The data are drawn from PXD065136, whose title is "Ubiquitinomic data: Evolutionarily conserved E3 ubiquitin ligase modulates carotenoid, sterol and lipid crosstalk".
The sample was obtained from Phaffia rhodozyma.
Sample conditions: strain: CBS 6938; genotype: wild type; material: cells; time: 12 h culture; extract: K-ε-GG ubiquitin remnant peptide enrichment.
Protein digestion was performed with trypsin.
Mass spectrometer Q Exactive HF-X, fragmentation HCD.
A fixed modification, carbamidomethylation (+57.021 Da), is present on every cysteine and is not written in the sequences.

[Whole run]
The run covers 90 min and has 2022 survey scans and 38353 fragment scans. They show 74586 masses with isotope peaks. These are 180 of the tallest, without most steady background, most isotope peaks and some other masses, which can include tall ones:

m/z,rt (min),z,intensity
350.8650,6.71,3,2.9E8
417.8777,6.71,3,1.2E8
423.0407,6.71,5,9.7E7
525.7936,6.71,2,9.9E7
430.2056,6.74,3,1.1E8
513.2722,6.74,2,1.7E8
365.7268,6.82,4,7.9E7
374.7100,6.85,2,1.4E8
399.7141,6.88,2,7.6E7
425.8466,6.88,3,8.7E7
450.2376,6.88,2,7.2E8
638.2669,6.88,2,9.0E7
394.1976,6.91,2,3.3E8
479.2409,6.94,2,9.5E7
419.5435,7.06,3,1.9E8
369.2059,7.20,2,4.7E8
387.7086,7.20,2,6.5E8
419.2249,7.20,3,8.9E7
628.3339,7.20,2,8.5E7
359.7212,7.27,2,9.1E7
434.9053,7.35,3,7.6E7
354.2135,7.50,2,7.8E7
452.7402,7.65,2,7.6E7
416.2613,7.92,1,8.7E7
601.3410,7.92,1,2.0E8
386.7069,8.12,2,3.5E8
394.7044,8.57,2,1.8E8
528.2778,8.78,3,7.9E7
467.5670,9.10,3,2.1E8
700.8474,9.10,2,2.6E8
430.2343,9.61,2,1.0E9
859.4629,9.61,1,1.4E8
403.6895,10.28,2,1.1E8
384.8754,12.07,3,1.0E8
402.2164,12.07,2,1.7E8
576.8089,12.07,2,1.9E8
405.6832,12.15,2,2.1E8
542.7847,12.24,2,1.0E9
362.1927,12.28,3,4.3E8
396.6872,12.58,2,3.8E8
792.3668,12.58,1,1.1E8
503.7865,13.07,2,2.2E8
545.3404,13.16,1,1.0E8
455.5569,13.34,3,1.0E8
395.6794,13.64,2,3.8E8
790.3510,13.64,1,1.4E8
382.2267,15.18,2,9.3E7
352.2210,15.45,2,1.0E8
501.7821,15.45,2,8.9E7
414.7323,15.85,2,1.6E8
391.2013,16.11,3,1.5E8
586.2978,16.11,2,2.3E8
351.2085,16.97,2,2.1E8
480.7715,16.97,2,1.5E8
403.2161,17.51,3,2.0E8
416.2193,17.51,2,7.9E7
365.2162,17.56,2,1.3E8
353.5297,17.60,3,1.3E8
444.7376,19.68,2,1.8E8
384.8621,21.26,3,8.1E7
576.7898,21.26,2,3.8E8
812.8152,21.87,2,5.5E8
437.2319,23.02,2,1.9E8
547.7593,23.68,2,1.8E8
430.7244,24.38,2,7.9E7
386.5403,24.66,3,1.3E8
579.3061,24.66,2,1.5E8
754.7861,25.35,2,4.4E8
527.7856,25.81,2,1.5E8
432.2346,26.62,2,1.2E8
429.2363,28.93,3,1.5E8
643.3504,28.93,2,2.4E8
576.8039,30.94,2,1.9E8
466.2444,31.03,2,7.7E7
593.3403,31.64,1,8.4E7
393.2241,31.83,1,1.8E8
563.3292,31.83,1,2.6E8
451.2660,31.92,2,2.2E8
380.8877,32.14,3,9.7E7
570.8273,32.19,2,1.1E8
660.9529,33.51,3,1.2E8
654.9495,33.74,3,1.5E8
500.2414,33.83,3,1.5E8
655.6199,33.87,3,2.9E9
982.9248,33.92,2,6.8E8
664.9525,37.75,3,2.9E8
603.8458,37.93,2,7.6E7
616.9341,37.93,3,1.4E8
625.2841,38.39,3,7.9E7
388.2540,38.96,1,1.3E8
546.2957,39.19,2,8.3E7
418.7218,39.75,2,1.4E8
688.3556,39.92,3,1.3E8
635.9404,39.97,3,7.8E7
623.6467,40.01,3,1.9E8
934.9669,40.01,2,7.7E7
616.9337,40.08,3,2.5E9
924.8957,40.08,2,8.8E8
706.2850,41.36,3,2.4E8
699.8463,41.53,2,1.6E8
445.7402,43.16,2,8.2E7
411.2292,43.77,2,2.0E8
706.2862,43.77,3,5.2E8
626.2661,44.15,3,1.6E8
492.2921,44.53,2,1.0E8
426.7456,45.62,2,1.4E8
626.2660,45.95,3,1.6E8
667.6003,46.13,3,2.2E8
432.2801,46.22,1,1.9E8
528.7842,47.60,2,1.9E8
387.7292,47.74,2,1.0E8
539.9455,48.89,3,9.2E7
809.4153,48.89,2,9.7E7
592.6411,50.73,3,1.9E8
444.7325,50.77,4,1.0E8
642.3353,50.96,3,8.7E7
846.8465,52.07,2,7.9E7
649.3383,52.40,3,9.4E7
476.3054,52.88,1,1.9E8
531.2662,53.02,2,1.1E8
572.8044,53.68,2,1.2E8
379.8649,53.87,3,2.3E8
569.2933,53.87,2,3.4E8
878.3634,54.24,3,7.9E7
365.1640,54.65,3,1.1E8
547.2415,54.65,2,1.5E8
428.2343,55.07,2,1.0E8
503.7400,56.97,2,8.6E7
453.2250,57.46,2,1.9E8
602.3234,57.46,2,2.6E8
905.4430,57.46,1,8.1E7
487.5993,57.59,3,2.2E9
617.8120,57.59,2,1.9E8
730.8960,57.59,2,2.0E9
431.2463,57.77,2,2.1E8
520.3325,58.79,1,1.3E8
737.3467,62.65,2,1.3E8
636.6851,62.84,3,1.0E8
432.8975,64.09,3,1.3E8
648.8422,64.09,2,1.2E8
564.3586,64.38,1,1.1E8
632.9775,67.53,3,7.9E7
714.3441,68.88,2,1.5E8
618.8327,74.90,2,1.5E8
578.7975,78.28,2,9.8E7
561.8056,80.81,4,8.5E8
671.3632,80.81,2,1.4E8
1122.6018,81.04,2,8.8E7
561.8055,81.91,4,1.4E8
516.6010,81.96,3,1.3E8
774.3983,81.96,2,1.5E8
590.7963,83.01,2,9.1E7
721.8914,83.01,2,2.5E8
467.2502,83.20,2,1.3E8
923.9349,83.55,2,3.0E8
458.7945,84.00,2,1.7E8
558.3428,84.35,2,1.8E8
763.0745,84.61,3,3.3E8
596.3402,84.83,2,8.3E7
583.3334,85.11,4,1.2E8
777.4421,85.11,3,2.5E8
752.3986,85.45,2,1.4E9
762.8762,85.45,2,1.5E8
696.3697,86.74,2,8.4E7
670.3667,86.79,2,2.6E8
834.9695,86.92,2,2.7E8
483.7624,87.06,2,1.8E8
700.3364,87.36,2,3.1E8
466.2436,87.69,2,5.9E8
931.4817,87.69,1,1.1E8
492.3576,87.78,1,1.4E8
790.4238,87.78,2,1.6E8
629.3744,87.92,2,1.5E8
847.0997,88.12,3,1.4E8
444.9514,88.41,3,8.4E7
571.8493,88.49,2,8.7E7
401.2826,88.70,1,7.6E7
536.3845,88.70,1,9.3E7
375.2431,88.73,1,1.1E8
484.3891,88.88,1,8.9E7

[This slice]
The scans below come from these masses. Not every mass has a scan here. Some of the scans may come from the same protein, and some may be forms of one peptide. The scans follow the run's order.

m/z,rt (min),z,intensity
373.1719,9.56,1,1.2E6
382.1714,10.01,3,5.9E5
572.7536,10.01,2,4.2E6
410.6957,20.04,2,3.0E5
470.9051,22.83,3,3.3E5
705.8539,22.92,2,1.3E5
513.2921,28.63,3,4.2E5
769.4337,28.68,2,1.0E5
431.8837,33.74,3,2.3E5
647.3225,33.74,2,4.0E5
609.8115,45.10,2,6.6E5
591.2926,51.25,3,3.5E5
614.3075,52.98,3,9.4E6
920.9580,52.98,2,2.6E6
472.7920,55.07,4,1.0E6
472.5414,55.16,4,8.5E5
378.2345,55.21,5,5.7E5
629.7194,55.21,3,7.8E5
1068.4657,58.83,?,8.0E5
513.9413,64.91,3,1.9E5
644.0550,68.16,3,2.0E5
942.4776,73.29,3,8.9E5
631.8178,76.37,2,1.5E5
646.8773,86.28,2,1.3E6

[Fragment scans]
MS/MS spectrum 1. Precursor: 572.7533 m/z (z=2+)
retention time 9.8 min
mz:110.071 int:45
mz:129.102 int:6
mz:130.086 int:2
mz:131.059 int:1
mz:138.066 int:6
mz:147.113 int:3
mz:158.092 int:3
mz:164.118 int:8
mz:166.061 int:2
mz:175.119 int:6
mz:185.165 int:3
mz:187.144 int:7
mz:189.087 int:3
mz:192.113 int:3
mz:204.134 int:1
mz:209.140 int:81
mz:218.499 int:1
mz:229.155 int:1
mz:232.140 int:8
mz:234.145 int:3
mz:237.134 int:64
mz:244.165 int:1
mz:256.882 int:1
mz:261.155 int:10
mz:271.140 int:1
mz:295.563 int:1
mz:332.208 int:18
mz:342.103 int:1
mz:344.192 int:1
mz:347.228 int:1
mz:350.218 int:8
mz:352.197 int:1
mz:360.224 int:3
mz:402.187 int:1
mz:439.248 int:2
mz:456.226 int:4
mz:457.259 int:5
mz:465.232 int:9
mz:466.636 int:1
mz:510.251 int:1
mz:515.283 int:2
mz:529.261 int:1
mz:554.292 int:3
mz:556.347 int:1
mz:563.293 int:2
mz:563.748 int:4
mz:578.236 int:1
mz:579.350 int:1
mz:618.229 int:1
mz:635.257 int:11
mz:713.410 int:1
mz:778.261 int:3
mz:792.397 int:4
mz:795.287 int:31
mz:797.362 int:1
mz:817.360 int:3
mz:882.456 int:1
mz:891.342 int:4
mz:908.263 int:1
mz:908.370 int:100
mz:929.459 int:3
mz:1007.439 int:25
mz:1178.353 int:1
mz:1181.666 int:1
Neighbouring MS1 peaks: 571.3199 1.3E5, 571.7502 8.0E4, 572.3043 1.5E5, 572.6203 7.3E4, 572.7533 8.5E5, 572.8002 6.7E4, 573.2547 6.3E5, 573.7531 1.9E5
Call: HVICGGCEGR (99%)
Source protein: Chaperone regulator (A0A0F7SQ44, Phaffia rhodozyma)
Fragment annotation: 908.370: y8, 209.140: a2, 237.134: b2, 110.071: imm H, 795.287: y7, 1007.439: y9, 332.208: b3-H2O, 635.257: y6, 232.140: y2, 350.218: b3, 175.119: y1, 563.748: precursor-H2O^2, 891.342: y8-NH3, 158.092: y1-NH3, 778.261: y7-NH3, 510.251: b4, 578.236: y5, 618.229: y6-NH3

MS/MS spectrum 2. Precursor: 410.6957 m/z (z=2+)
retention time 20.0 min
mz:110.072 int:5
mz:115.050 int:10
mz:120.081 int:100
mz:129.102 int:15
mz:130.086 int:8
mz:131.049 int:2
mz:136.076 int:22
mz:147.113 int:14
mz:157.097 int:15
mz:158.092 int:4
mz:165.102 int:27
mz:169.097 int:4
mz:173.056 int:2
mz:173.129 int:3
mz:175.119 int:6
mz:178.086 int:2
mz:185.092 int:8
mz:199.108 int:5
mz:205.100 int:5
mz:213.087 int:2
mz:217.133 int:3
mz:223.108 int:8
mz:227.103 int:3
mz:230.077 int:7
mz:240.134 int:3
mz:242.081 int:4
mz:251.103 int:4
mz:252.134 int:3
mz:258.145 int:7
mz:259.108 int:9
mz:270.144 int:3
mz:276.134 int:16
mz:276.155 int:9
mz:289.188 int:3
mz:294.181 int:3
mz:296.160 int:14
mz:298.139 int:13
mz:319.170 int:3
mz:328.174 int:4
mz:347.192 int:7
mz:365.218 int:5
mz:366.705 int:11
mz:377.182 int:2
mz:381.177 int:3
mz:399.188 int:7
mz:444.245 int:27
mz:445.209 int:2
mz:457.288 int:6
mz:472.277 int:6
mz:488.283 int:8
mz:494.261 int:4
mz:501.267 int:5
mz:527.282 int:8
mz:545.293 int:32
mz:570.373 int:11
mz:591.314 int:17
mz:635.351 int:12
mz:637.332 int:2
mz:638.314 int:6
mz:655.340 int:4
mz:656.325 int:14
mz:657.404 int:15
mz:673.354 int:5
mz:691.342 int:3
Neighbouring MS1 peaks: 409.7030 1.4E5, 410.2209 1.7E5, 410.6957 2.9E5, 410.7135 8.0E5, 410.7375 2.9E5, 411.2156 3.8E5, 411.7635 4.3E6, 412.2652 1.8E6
Call: GGDPEAFK (99%)
Source protein: Chaperone regulator (A0A0F7SQ44, Phaffia rhodozyma)
Fragment annotation: 120.081: imm F, 591.314: y5, 129.102: y1-H2O, 147.113: y1, 296.160: y5^2, 298.139: int PEA, 115.050: b2, 130.086: y1-NH3, 230.077: b3, 365.218: y3, 494.261: y4, 294.181: y2, 445.209: int PEAF

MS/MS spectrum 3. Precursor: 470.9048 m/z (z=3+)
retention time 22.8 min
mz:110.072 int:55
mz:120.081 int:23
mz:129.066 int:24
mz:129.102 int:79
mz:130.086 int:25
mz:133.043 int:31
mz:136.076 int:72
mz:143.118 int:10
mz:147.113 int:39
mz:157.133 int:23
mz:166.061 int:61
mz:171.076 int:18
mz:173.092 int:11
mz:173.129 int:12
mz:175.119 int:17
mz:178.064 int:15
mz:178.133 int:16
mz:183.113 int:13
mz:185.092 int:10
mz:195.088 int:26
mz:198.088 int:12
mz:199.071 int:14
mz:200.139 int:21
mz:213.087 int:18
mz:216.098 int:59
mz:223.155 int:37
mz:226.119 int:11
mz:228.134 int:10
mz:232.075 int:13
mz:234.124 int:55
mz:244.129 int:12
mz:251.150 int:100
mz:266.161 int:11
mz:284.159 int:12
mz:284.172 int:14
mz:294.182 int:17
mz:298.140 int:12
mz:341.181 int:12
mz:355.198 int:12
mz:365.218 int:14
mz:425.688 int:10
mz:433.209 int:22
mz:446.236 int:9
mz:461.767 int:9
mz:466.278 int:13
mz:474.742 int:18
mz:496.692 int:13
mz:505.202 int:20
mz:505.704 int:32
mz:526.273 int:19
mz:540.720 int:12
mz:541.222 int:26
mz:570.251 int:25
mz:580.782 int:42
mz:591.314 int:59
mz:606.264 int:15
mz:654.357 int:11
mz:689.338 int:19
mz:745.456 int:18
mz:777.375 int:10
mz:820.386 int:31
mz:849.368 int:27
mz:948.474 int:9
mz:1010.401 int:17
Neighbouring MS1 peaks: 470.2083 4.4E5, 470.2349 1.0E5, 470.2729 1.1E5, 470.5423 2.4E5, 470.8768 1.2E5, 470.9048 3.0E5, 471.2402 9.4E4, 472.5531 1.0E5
Against scan 2, this peptide measures about 590.32 Da heavier. Recurring here: scan 2's y1, y2 and y3.
Call: LHPDKGGDPEAFK (99%)
Source protein: Chaperone regulator (A0A0F7SQ44, Phaffia rhodozyma)
Fragment annotation: 251.150: b2, 129.102: y1-H2O, 110.072: imm H, 580.782: y11^2, 147.113: y1, 223.155: a2, 130.086: y1-NH3, 570.251: int PDKGGD, 120.081: imm F, 433.209: y12^3, 474.742: y9^2, 294.182: y2, 365.218: y3, 183.113: y3^2, 341.181: int PDK, 298.140: int PEA, 948.474: y9

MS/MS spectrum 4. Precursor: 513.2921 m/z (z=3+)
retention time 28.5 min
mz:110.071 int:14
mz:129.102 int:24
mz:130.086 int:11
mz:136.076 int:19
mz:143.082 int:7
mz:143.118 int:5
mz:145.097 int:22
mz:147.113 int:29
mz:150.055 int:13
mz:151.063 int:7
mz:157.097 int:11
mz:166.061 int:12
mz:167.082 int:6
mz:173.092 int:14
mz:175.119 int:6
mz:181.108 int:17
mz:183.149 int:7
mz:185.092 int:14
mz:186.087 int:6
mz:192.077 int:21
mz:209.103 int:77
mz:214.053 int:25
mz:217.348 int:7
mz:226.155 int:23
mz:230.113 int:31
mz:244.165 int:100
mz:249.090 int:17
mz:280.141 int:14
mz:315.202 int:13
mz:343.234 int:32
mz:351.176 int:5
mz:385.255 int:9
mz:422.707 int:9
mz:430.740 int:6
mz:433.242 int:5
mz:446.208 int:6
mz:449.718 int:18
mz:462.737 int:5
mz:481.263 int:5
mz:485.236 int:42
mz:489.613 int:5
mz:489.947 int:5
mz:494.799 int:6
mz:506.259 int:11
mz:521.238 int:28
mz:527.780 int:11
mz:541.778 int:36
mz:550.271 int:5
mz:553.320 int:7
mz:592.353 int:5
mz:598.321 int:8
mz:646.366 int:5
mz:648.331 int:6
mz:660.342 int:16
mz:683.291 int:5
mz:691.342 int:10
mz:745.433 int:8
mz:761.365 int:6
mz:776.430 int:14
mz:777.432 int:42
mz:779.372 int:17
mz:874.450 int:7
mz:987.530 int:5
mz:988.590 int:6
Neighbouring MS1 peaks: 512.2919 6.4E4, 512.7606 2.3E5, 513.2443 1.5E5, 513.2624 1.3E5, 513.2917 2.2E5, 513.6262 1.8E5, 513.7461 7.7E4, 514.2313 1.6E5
Call: AHAAAQPHNALIVPK (99%)
Source protein: Mitochondrial import inner membrane translocase subunit TIM50 (A0A0F7SML4, Phaffia rhodozyma)
Fragment annotation: 244.165: y2, 209.103: b2, 485.236: b10^2, 541.778: b11^2, 343.234: y3, 147.113: y1, 129.102: y1-H2O, 226.155: y2-H2O, 449.718: b9^2, 181.108: a2, 110.071: imm H, 280.141: b3, 130.086: y1-NH3, 598.321: b12^2, 143.082: int AA, 186.087: int NA, 988.590: y9, 494.799: y9^2, 550.271: b6, 489.947: y14^3 iso1, 489.613: y14^3, 351.176: b4, 646.366: int PHNALI

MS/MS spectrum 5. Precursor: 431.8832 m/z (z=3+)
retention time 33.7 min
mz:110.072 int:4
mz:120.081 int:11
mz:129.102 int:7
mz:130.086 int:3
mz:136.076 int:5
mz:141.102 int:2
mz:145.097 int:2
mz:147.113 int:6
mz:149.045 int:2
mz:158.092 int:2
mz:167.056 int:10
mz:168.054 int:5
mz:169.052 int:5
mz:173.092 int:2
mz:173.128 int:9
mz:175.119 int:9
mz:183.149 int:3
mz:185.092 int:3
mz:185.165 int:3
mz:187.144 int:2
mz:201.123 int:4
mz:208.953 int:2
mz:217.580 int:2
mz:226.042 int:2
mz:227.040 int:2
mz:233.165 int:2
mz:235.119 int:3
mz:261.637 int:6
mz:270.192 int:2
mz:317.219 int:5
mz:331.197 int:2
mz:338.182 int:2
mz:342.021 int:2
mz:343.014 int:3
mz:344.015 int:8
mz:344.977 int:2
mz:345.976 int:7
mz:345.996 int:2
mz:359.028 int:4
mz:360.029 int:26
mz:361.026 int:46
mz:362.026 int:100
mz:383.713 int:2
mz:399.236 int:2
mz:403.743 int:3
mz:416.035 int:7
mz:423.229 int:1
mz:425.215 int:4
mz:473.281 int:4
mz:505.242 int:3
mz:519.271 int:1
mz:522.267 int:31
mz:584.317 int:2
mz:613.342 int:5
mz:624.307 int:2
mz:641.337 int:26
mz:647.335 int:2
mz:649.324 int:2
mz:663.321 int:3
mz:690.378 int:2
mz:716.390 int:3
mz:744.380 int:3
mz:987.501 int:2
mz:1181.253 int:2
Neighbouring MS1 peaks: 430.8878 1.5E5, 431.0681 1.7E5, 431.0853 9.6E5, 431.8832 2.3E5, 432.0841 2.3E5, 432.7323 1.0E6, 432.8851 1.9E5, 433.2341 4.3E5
Call: RLEGQGMPSYR (99%)
Source protein: Chaperone regulator (A0A0F7SQ44, Phaffia rhodozyma)
Fragment annotation: 522.267: y4, 641.337: b6, 175.119: y1, 261.637: y4^2, 136.076: imm Y, 613.342: a6, 425.215: y3, 505.242: y4-NH3, 624.307: b6-NH3, 399.236: b3, 158.092: y1-NH3, 584.317: b5, 338.182: y2, 270.192: b2

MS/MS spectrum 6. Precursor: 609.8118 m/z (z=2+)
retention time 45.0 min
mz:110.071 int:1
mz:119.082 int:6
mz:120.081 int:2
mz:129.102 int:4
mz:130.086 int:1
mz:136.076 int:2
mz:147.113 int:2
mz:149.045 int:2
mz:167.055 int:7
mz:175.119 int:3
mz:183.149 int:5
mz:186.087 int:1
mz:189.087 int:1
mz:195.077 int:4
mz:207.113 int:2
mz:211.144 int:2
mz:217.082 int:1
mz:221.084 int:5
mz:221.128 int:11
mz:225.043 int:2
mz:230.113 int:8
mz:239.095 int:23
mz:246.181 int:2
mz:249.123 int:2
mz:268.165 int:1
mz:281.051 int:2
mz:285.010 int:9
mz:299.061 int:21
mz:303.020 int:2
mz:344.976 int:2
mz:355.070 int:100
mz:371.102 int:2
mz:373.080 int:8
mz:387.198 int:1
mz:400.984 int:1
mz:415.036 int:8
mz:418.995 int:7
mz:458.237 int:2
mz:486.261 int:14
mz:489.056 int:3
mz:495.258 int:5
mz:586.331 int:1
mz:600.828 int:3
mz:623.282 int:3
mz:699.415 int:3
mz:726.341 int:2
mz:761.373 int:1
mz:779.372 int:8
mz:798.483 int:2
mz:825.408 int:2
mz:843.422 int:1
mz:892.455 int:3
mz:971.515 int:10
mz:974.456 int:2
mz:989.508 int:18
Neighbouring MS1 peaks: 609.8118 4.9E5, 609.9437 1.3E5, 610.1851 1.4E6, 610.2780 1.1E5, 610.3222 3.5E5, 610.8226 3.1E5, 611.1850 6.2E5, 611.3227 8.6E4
Call: TQPLGVMSTER (85%)
Source protein: Translocase of outer mitochondrial membrane complex, subunit TOM37/Metaxin 1 (A0A0F7SVI3, Phaffia rhodozyma)
Fragment annotation: 989.508: y9, 779.372: y7, 230.113: b2, 495.258: y9^2, 175.119: y1, 623.282: y5, 892.455: y8, 268.165: int PLG, 387.198: y3-H2O

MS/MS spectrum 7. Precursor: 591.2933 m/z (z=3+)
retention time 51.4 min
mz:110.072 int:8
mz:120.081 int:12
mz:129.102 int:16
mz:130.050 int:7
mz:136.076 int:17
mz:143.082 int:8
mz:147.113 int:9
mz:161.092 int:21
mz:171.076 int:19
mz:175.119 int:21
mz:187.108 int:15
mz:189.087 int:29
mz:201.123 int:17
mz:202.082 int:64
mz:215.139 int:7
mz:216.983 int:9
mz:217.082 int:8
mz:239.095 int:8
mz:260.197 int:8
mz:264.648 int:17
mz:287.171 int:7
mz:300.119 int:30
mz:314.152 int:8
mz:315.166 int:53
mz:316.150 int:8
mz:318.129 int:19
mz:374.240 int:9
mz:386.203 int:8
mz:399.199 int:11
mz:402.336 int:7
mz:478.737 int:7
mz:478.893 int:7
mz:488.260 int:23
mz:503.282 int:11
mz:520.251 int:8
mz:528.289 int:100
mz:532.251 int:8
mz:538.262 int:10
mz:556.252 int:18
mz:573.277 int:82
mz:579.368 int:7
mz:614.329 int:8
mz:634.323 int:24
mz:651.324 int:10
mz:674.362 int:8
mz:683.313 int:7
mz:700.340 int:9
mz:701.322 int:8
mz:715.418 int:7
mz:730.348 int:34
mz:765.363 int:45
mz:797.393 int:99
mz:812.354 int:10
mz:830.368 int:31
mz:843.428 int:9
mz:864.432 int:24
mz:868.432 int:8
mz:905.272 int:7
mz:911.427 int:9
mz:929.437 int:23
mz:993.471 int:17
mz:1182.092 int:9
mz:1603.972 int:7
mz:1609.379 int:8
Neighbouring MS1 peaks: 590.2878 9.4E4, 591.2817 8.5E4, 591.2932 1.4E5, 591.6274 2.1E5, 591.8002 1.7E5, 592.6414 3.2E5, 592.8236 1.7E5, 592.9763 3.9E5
Call: EVTHAYEVLSDPQQR (99%)
Source protein: Chaperone regulator (A0A0F7SQ44, Phaffia rhodozyma)
Fragment annotation: 528.289: y4, 730.348: y6, 830.368: b7, 300.119: int SDP, 929.437: b8, 175.119: y1, 136.076: imm Y, 201.123: a2, 264.648: y4^2, 812.354: b7-H2O, 538.262: b5, 911.427: b8-H2O, 843.428: y7, 520.251: b5-H2O, 701.322: b6, 110.072: imm H, 316.150: int LSD, 683.313: b6-H2O
Probably co-isolated: TSEVMMENLK (2+), giving 147.113: y1, 189.087: b2, 260.197: y2, 318.129: b3, 374.240: y3, 503.282: y4, 634.323: y5, 765.363: y6, 864.432: y7, 993.471: y8

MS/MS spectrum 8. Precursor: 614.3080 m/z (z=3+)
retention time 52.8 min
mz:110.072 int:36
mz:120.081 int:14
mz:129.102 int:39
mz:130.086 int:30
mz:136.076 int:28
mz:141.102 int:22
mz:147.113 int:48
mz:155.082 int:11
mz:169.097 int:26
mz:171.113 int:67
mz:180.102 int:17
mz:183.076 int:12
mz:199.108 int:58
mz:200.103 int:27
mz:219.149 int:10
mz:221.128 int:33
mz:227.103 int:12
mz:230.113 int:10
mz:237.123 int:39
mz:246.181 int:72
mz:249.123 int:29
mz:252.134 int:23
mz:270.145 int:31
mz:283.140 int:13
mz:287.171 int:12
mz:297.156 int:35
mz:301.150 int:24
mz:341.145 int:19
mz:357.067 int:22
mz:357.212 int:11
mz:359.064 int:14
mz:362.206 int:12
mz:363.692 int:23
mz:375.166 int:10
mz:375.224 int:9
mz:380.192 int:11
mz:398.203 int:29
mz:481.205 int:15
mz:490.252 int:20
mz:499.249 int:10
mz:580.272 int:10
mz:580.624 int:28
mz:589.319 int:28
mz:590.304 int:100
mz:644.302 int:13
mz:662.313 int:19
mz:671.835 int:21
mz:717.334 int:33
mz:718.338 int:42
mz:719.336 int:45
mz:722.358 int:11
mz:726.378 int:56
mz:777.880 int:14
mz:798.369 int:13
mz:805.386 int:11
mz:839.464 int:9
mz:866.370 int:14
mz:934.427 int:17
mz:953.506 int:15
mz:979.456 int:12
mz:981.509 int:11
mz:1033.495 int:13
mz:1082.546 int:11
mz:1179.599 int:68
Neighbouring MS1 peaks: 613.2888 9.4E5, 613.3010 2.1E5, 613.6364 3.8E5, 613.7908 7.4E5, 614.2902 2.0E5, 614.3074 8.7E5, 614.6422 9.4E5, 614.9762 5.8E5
Call: TPAQTYPENIHVDEVK (99%)
Source protein: Chaperone regulator (A0A0F7SQ44, Phaffia rhodozyma)
Fragment annotation: 590.304: y10^2, 246.181: y2, 1179.599: y10, 171.113: a2, 199.108: b2, 726.378: y6, 147.113: y1, 129.102: y1-H2O, 110.072: imm H, 297.156: int PAQ, 270.145: b3, 130.086: y1-NH3, 398.203: b4, 580.624: y15^3, 136.076: imm Y, 589.319: y5, 200.103: int AQ, 169.097: int PA, 301.150: int AQT, 252.134: b3-H2O, 363.692: y6^2, 141.102: int PA-CO, 671.835: y11^2, 490.252: y4, 662.313: b6, 341.145: int PEN, 481.205: int HVDE, 953.506: y8, 777.880: y13-NH3^2, 644.302: b6-H2O, 798.369: b14^2, 283.140: int AQT-H2O, 227.103: int PE, 357.212: y3-H2O, 722.358: y12^2, 1082.546: y9, 380.192: b4-H2O, 499.249: b5, 230.113: int QT, 375.224: y3, 839.464: y7

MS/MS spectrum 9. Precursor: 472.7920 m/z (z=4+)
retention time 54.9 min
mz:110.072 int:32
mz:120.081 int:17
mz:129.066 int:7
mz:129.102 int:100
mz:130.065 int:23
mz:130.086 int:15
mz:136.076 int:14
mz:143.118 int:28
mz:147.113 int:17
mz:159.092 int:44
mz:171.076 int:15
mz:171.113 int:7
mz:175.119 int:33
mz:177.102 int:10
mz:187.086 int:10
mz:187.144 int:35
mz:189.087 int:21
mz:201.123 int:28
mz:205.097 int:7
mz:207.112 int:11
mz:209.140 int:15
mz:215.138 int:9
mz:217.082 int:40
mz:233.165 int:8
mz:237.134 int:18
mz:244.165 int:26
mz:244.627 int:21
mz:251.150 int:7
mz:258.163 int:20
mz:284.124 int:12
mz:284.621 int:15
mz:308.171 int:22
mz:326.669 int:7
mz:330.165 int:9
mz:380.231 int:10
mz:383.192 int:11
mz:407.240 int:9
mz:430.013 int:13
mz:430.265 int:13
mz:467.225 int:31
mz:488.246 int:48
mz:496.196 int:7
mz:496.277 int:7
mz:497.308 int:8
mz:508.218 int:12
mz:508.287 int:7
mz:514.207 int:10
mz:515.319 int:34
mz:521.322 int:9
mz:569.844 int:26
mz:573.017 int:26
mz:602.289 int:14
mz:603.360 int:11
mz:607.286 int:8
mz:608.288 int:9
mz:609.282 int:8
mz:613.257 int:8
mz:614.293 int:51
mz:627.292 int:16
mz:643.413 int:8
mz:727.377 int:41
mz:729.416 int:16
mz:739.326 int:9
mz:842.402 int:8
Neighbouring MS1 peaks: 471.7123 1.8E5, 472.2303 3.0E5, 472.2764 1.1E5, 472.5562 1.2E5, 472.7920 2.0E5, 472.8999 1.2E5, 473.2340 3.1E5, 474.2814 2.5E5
Call: AVHVTIKPGEVIKPGTLK picked at isotope +1 (99%)
Source protein: Chaperone regulator (A0A0F7SQ44, Phaffia rhodozyma)
Fragment annotation: 129.102: y1-H2O, 515.319: y5, 110.072: imm H, 143.118: a2, 201.123: y4-NH3^2, 573.017: y16^3, 569.844: y11^2, 308.171: b3, 258.163: y5^2, 147.113: y1, 130.086: y1-NH3, 430.013: y16^4, 430.265: y16^4 iso1, 284.124: int PGE, 603.360: b6-H2O, 383.192: int PGEV, 380.231: y11^3, 407.240: b4, 521.322: y10^2, 643.413: y6, 497.308: y5-H2O, 496.277: int PGEVI, 171.113: b2, 508.287: b5

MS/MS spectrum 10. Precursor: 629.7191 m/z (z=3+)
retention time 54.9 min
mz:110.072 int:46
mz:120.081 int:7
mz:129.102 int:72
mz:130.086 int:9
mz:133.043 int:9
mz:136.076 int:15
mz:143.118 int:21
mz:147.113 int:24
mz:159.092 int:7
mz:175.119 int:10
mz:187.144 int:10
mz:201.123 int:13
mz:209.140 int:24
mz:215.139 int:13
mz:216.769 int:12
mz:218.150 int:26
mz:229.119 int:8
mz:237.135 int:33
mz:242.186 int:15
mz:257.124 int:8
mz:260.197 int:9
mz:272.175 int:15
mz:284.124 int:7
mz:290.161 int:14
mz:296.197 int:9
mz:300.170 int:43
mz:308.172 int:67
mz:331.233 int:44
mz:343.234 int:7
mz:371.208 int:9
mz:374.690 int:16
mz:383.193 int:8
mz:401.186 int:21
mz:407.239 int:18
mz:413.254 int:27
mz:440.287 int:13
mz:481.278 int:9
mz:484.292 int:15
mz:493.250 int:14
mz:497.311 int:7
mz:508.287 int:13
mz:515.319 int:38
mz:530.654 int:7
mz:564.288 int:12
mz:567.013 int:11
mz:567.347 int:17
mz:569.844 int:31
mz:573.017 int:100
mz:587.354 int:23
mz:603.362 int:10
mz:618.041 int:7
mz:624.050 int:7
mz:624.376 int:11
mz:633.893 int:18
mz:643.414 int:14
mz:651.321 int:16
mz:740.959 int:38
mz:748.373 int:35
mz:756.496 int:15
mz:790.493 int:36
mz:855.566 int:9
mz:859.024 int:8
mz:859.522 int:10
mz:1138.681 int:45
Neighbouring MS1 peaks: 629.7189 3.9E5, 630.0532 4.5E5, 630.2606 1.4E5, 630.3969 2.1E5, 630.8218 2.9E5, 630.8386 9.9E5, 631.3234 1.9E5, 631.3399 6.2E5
Call: AVHVTIKPGEVIKPGTLK (99%)
Source protein: Chaperone regulator (A0A0F7SQ44, Phaffia rhodozyma)
Fragment annotation: 573.017: y16^3, 129.102: y1-H2O, 308.172: b3, 110.072: imm H, 1138.681: y11, 740.959: y14^2, 515.319: y5, 790.493: y15^2, 237.135: int VH, 569.844: y11^2, 147.113: y1, 209.140: int VH-CO, 143.118: a2, 407.239: b4, 633.893: y12^2, 484.292: y9-NH3^2, 756.496: y7, 242.186: y2-H2O, 643.414: y6, 290.161: b3-H2O, 440.287: int TIKP, 201.123: y4-NH3^2, 215.139: int TI, 508.287: b5, 859.522: y16^2 iso1, 603.362: b6-H2O, 187.144: int TI-CO, 260.197: y2, 130.086: y1-NH3, 855.566: y8, 859.024: y16^2, 229.119: int EV, 383.193: int PGEV, 497.311: y5-H2O, 343.234: y3-H2O, 284.124: int PGE

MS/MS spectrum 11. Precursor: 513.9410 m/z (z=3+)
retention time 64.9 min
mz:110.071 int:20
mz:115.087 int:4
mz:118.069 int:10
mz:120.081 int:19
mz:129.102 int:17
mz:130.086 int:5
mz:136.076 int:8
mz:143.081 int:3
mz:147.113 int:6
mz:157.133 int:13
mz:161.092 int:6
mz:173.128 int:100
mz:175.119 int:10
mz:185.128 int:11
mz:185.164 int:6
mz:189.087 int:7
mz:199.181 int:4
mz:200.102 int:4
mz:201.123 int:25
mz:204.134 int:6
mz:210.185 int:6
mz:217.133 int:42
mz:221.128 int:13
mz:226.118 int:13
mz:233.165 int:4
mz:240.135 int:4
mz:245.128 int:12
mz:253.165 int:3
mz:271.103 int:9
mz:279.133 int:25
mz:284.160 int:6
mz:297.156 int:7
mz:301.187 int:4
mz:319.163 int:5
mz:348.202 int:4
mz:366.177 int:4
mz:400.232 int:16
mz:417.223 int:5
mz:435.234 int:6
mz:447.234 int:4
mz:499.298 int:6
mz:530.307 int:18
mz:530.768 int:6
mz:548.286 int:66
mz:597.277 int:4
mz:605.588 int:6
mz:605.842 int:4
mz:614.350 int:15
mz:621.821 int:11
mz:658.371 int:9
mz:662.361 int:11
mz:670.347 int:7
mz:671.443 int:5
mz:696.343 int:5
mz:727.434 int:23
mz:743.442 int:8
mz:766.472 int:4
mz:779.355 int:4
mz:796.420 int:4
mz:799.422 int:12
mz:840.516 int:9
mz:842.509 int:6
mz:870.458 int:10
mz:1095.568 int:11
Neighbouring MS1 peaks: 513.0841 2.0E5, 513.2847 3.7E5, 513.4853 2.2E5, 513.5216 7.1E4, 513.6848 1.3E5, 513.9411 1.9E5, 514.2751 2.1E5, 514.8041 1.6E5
Call: SLPFPQAHYVPQR (99%)
Source protein: Translocase of outer mitochondrial membrane complex, subunit TOM37/Metaxin 1 (A0A0F7SVI3, Phaffia rhodozyma)
Fragment annotation: 173.128: a2, 548.286: y9^2, 217.133: int PF-CO, 201.123: b2, 110.071: imm H, 120.081: imm F, 400.232: y3, 226.118: int PQ, 245.128: int PF, 799.422: y6, 662.361: y5, 1095.568: y9, 621.821: y10^2, 870.458: y7, 175.119: y1, 136.076: imm Y, 297.156: int PQA, 499.298: y4, 696.343: int PQAHYV, 447.234: y11^3, 597.277: int PQAHY, 200.102: int QA

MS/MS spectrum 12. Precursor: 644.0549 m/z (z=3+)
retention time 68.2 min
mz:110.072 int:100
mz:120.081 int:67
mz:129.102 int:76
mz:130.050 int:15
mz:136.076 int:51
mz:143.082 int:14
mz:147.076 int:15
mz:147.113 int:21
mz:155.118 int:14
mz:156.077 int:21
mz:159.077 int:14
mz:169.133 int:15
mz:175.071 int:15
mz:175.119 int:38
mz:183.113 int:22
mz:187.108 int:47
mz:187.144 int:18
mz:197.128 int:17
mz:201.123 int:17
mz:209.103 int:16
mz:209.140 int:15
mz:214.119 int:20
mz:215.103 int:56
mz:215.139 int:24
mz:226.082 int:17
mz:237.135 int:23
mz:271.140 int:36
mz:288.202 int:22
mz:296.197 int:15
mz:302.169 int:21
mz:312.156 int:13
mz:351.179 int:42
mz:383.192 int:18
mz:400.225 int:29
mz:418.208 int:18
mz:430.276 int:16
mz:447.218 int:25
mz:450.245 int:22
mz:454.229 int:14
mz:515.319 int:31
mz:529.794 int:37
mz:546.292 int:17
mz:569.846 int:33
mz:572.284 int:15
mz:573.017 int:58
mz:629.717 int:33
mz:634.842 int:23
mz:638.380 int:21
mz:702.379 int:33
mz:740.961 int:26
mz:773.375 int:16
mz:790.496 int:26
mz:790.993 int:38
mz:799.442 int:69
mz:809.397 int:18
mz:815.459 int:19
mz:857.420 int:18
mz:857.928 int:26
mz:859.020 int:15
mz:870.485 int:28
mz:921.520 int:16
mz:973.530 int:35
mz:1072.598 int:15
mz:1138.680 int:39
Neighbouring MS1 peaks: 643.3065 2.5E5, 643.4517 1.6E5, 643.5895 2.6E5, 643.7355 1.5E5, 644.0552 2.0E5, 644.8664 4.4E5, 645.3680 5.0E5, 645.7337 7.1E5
Call: (+43.01)-AVHVTIKPGEVIKPGTLK (30%)
Source protein: Chaperone regulator (A0A0F7SQ44, Phaffia rhodozyma), if the peptide is right
Fragment annotation: 110.072: imm H, 129.102: y1-H2O, 573.017: y16^3, 351.179: b3, 1138.680: y11, 790.993: y15^2 iso1, 529.794: b10-NH3^2, 569.846: y11^2, 515.319: y5, 740.961: y14^2, 790.496: y15^2, 450.245: b4, 638.380: precursor-NH3^3, 147.113: y1, 214.119: b2, 383.192: int PGEV, 201.123: y4-NH3^2, 859.020: y16^2

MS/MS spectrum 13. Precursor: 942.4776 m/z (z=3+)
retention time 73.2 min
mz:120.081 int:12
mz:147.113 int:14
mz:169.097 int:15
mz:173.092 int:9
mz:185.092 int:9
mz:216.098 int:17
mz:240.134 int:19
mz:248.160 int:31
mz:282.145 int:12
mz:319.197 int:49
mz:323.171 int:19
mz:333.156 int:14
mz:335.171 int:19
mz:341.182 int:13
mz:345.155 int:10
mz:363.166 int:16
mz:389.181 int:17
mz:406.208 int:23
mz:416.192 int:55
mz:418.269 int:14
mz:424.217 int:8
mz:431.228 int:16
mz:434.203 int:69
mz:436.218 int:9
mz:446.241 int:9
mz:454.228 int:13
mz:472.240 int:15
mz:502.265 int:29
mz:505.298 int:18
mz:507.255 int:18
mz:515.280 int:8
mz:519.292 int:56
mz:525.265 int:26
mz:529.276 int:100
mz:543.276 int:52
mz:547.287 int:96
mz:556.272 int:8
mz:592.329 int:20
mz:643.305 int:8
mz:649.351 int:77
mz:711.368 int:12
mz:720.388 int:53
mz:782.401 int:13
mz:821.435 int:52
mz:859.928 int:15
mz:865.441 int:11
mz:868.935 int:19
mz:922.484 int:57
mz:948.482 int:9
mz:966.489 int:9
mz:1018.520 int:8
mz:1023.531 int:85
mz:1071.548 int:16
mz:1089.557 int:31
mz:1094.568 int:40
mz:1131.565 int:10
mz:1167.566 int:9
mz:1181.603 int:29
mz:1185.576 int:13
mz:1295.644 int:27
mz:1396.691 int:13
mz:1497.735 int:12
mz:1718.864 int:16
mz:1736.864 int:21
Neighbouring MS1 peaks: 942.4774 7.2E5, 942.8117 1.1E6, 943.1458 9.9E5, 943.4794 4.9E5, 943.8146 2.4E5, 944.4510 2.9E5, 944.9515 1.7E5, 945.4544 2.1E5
Call: TGGFALPTTTAAPAATTNSATTTAGSSVATK (99%)
Source protein: Nucleoporin NSP1 (A0A0F7SJM3, Phaffia rhodozyma)
Fragment annotation: 529.276: b6-H2O, 547.287: b6, 1023.531: y11, 649.351: y7, 434.203: b5, 922.484: y10, 519.292: a6, 416.192: b5-H2O, 720.388: y8, 543.276: int PTTTAA, 821.435: y9, 319.197: y3, 1094.568: y12, 1089.557: b12, 248.160: y2, 1181.603: y13, 1295.644: y14, 406.208: a5, 1736.864: y19, 592.329: y6, 335.171: a4, 240.134: int AAP, 868.935: y19^2, 505.298: y5, 216.098: b3, 1071.548: b12-H2O, 1718.864: y19-H2O, 363.166: b4, 169.097: int AP, 859.928: y19-H2O^2, 472.240: int PTTTA, 418.269: y4, 147.113: y1, 333.156: int GGFA, 341.182: int TAAP, 1396.691: y15, 1497.735: y16, 120.081: imm F, 1131.565: y25-NH3^2, 345.155: b4-H2O, 173.092: int TA, 1018.520: b11, 556.272: int PAATTN

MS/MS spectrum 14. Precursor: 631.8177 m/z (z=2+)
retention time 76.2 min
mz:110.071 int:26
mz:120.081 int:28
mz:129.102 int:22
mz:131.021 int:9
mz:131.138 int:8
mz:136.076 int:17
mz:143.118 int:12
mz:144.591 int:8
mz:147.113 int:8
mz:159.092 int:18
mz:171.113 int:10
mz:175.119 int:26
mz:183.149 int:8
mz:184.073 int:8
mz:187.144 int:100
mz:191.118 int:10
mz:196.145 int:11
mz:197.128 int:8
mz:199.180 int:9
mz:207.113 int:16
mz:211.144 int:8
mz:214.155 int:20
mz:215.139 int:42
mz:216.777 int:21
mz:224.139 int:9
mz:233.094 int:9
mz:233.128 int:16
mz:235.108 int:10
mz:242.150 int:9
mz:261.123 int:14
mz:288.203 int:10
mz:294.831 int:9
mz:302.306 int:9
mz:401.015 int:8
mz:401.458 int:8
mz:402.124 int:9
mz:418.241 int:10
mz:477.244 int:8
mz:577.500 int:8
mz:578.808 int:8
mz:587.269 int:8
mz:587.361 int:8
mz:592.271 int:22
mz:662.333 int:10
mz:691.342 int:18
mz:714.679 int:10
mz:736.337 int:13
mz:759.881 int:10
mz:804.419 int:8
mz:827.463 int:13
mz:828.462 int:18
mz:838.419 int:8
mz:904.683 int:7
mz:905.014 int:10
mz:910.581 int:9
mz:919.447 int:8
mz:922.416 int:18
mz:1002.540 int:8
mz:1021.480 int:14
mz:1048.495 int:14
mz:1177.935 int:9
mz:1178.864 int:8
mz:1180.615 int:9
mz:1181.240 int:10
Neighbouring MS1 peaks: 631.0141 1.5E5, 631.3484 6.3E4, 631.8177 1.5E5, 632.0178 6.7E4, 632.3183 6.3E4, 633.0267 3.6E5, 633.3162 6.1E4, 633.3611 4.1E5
Call: TLEDIVN(+0.98)GWSK (99%)
Source protein: Nucleoporin NSP1 (A0A0F7SJM3, Phaffia rhodozyma)
Fragment annotation: 187.144: a2, 215.139: b2, 592.271: y5, 129.102: y1-H2O, 691.342: y6, 159.092: imm W, 1048.495: y9, 147.113: y1, 477.244: y4, 804.419: y7, 197.128: b2-H2O, 919.447: y8

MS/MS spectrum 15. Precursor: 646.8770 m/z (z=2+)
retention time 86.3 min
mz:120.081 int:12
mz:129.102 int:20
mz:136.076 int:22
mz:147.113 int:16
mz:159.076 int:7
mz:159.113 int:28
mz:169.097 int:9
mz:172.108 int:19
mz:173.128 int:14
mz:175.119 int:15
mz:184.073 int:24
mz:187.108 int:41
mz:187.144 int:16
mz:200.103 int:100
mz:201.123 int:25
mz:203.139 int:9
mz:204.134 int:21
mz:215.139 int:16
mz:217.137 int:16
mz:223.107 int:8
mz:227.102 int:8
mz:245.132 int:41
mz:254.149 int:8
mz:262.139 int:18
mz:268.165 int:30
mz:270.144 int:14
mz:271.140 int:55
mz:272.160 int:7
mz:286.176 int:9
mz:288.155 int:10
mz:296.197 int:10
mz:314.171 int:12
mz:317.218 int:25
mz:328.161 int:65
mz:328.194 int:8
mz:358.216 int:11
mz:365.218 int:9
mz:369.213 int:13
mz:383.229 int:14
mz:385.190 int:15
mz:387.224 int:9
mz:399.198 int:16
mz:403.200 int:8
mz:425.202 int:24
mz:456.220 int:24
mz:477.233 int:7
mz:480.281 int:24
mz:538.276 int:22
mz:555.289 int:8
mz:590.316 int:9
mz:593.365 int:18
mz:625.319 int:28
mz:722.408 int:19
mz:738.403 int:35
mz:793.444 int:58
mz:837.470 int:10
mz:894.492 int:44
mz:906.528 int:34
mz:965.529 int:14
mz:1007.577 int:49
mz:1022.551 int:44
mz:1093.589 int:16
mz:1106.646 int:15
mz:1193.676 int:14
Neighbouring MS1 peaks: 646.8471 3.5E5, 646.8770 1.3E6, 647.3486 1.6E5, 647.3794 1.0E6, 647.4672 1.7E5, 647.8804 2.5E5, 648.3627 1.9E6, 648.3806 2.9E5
Call: VSVTLAELYLGK (99%)
Source protein: Chaperone regulator (A0A0F7SQ44, Phaffia rhodozyma)
Fragment annotation: 793.444: y7, 1007.577: y9, 187.108: b2, 906.528: y8, 268.165: b3-H2O, 159.113: a2, 317.218: y3, 480.281: y4, 136.076: imm Y, 204.134: y2, 129.102: y1-H2O, 722.408: y6, 593.365: y5, 147.113: y1, 1106.646: y10, 1193.676: y11, 270.144: int SVT-H2O, 369.213: b4-H2O, 314.171: int LAE, 288.155: int SVT, 387.224: b4, 286.176: b3, 169.097: b2-H2O, 477.233: int AELY

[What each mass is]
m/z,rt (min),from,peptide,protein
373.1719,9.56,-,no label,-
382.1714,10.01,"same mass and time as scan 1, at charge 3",HVICGGCEGR,Chaperone regulator (A0A0F7SQ44)
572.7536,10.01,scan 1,HVICGGCEGR,Chaperone regulator (A0A0F7SQ44)
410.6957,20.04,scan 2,GGDPEAFK,Chaperone regulator (A0A0F7SQ44)
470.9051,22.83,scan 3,LHPDKGGDPEAFK,Chaperone regulator (A0A0F7SQ44)
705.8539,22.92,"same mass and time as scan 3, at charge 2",LHPDKGGDPEAFK,Chaperone regulator (A0A0F7SQ44)
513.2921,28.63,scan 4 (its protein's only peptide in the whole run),AHAAAQPHNALIVPK,Mitochondrial import inner membrane translocase subunit TIM50 (A0A0F7SML4) (rests on one peptide)
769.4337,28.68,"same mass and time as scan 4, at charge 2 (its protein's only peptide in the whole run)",AHAAAQPHNALIVPK,Mitochondrial import inner membrane translocase subunit TIM50 (A0A0F7SML4) (rests on one peptide)
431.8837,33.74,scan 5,RLEGQGMPSYR,Chaperone regulator (A0A0F7SQ44)
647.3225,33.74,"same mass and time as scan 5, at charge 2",RLEGQGMPSYR,Chaperone regulator (A0A0F7SQ44)
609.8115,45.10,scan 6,TQPLGVMSTER,"Translocase of outer mitochondrial membrane complex, subunit TOM37/Metaxin 1 (A0A0F7SVI3)"
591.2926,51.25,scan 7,EVTHAYEVLSDPQQR,Chaperone regulator (A0A0F7SQ44)
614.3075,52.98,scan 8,TPAQTYPENIHVDEVK,Chaperone regulator (A0A0F7SQ44)
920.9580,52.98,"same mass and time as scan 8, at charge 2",TPAQTYPENIHVDEVK,Chaperone regulator (A0A0F7SQ44)
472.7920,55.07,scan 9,AVHVTIKPGEVIKPGTLK picked at isotope +1,Chaperone regulator (A0A0F7SQ44)
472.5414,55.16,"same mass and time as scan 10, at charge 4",AVHVTIKPGEVIKPGTLK,Chaperone regulator (A0A0F7SQ44)
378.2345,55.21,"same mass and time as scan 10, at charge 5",AVHVTIKPGEVIKPGTLK,Chaperone regulator (A0A0F7SQ44)
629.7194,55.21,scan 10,AVHVTIKPGEVIKPGTLK,Chaperone regulator (A0A0F7SQ44)
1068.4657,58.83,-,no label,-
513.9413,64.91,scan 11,SLPFPQAHYVPQR,"Translocase of outer mitochondrial membrane complex, subunit TOM37/Metaxin 1 (A0A0F7SVI3)"
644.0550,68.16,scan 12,(+43.01)-AVHVTIKPGEVIKPGTLK (only a guess),"Chaperone regulator (A0A0F7SQ44), if the peptide is right"
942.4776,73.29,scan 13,TGGFALPTTTAAPAATTNSATTTAGSSVATK,Nucleoporin NSP1 (A0A0F7SJM3)
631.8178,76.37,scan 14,TLEDIVN(+0.98)GWSK,Nucleoporin NSP1 (A0A0F7SJM3)
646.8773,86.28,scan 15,VSVTLAELYLGK,Chaperone regulator (A0A0F7SQ44)

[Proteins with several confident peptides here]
- Scans 1, 2, 3, 5, 7, 8, 9, 10 and 15: 8 peptides of Chaperone regulator (A0A0F7SQ44, Phaffia rhodozyma). These scans cover residues 33-60, 123-134, 143-152, 295-323 and 358-373 of its 415 residues. Scan 12 may belong here too.
- Scans 6 and 11: 2 peptides of Translocase of outer mitochondrial membrane complex, subunit TOM37/Metaxin 1 (A0A0F7SVI3, Phaffia rhodozyma). These scans cover residues 162-174 and 208-218 of its 421 residues.
- Scans 13 and 14: 2 peptides of Nucleoporin NSP1 (A0A0F7SJM3, Phaffia rhodozyma). These scans cover residues 385-415 and 428-438 of its 716 residues.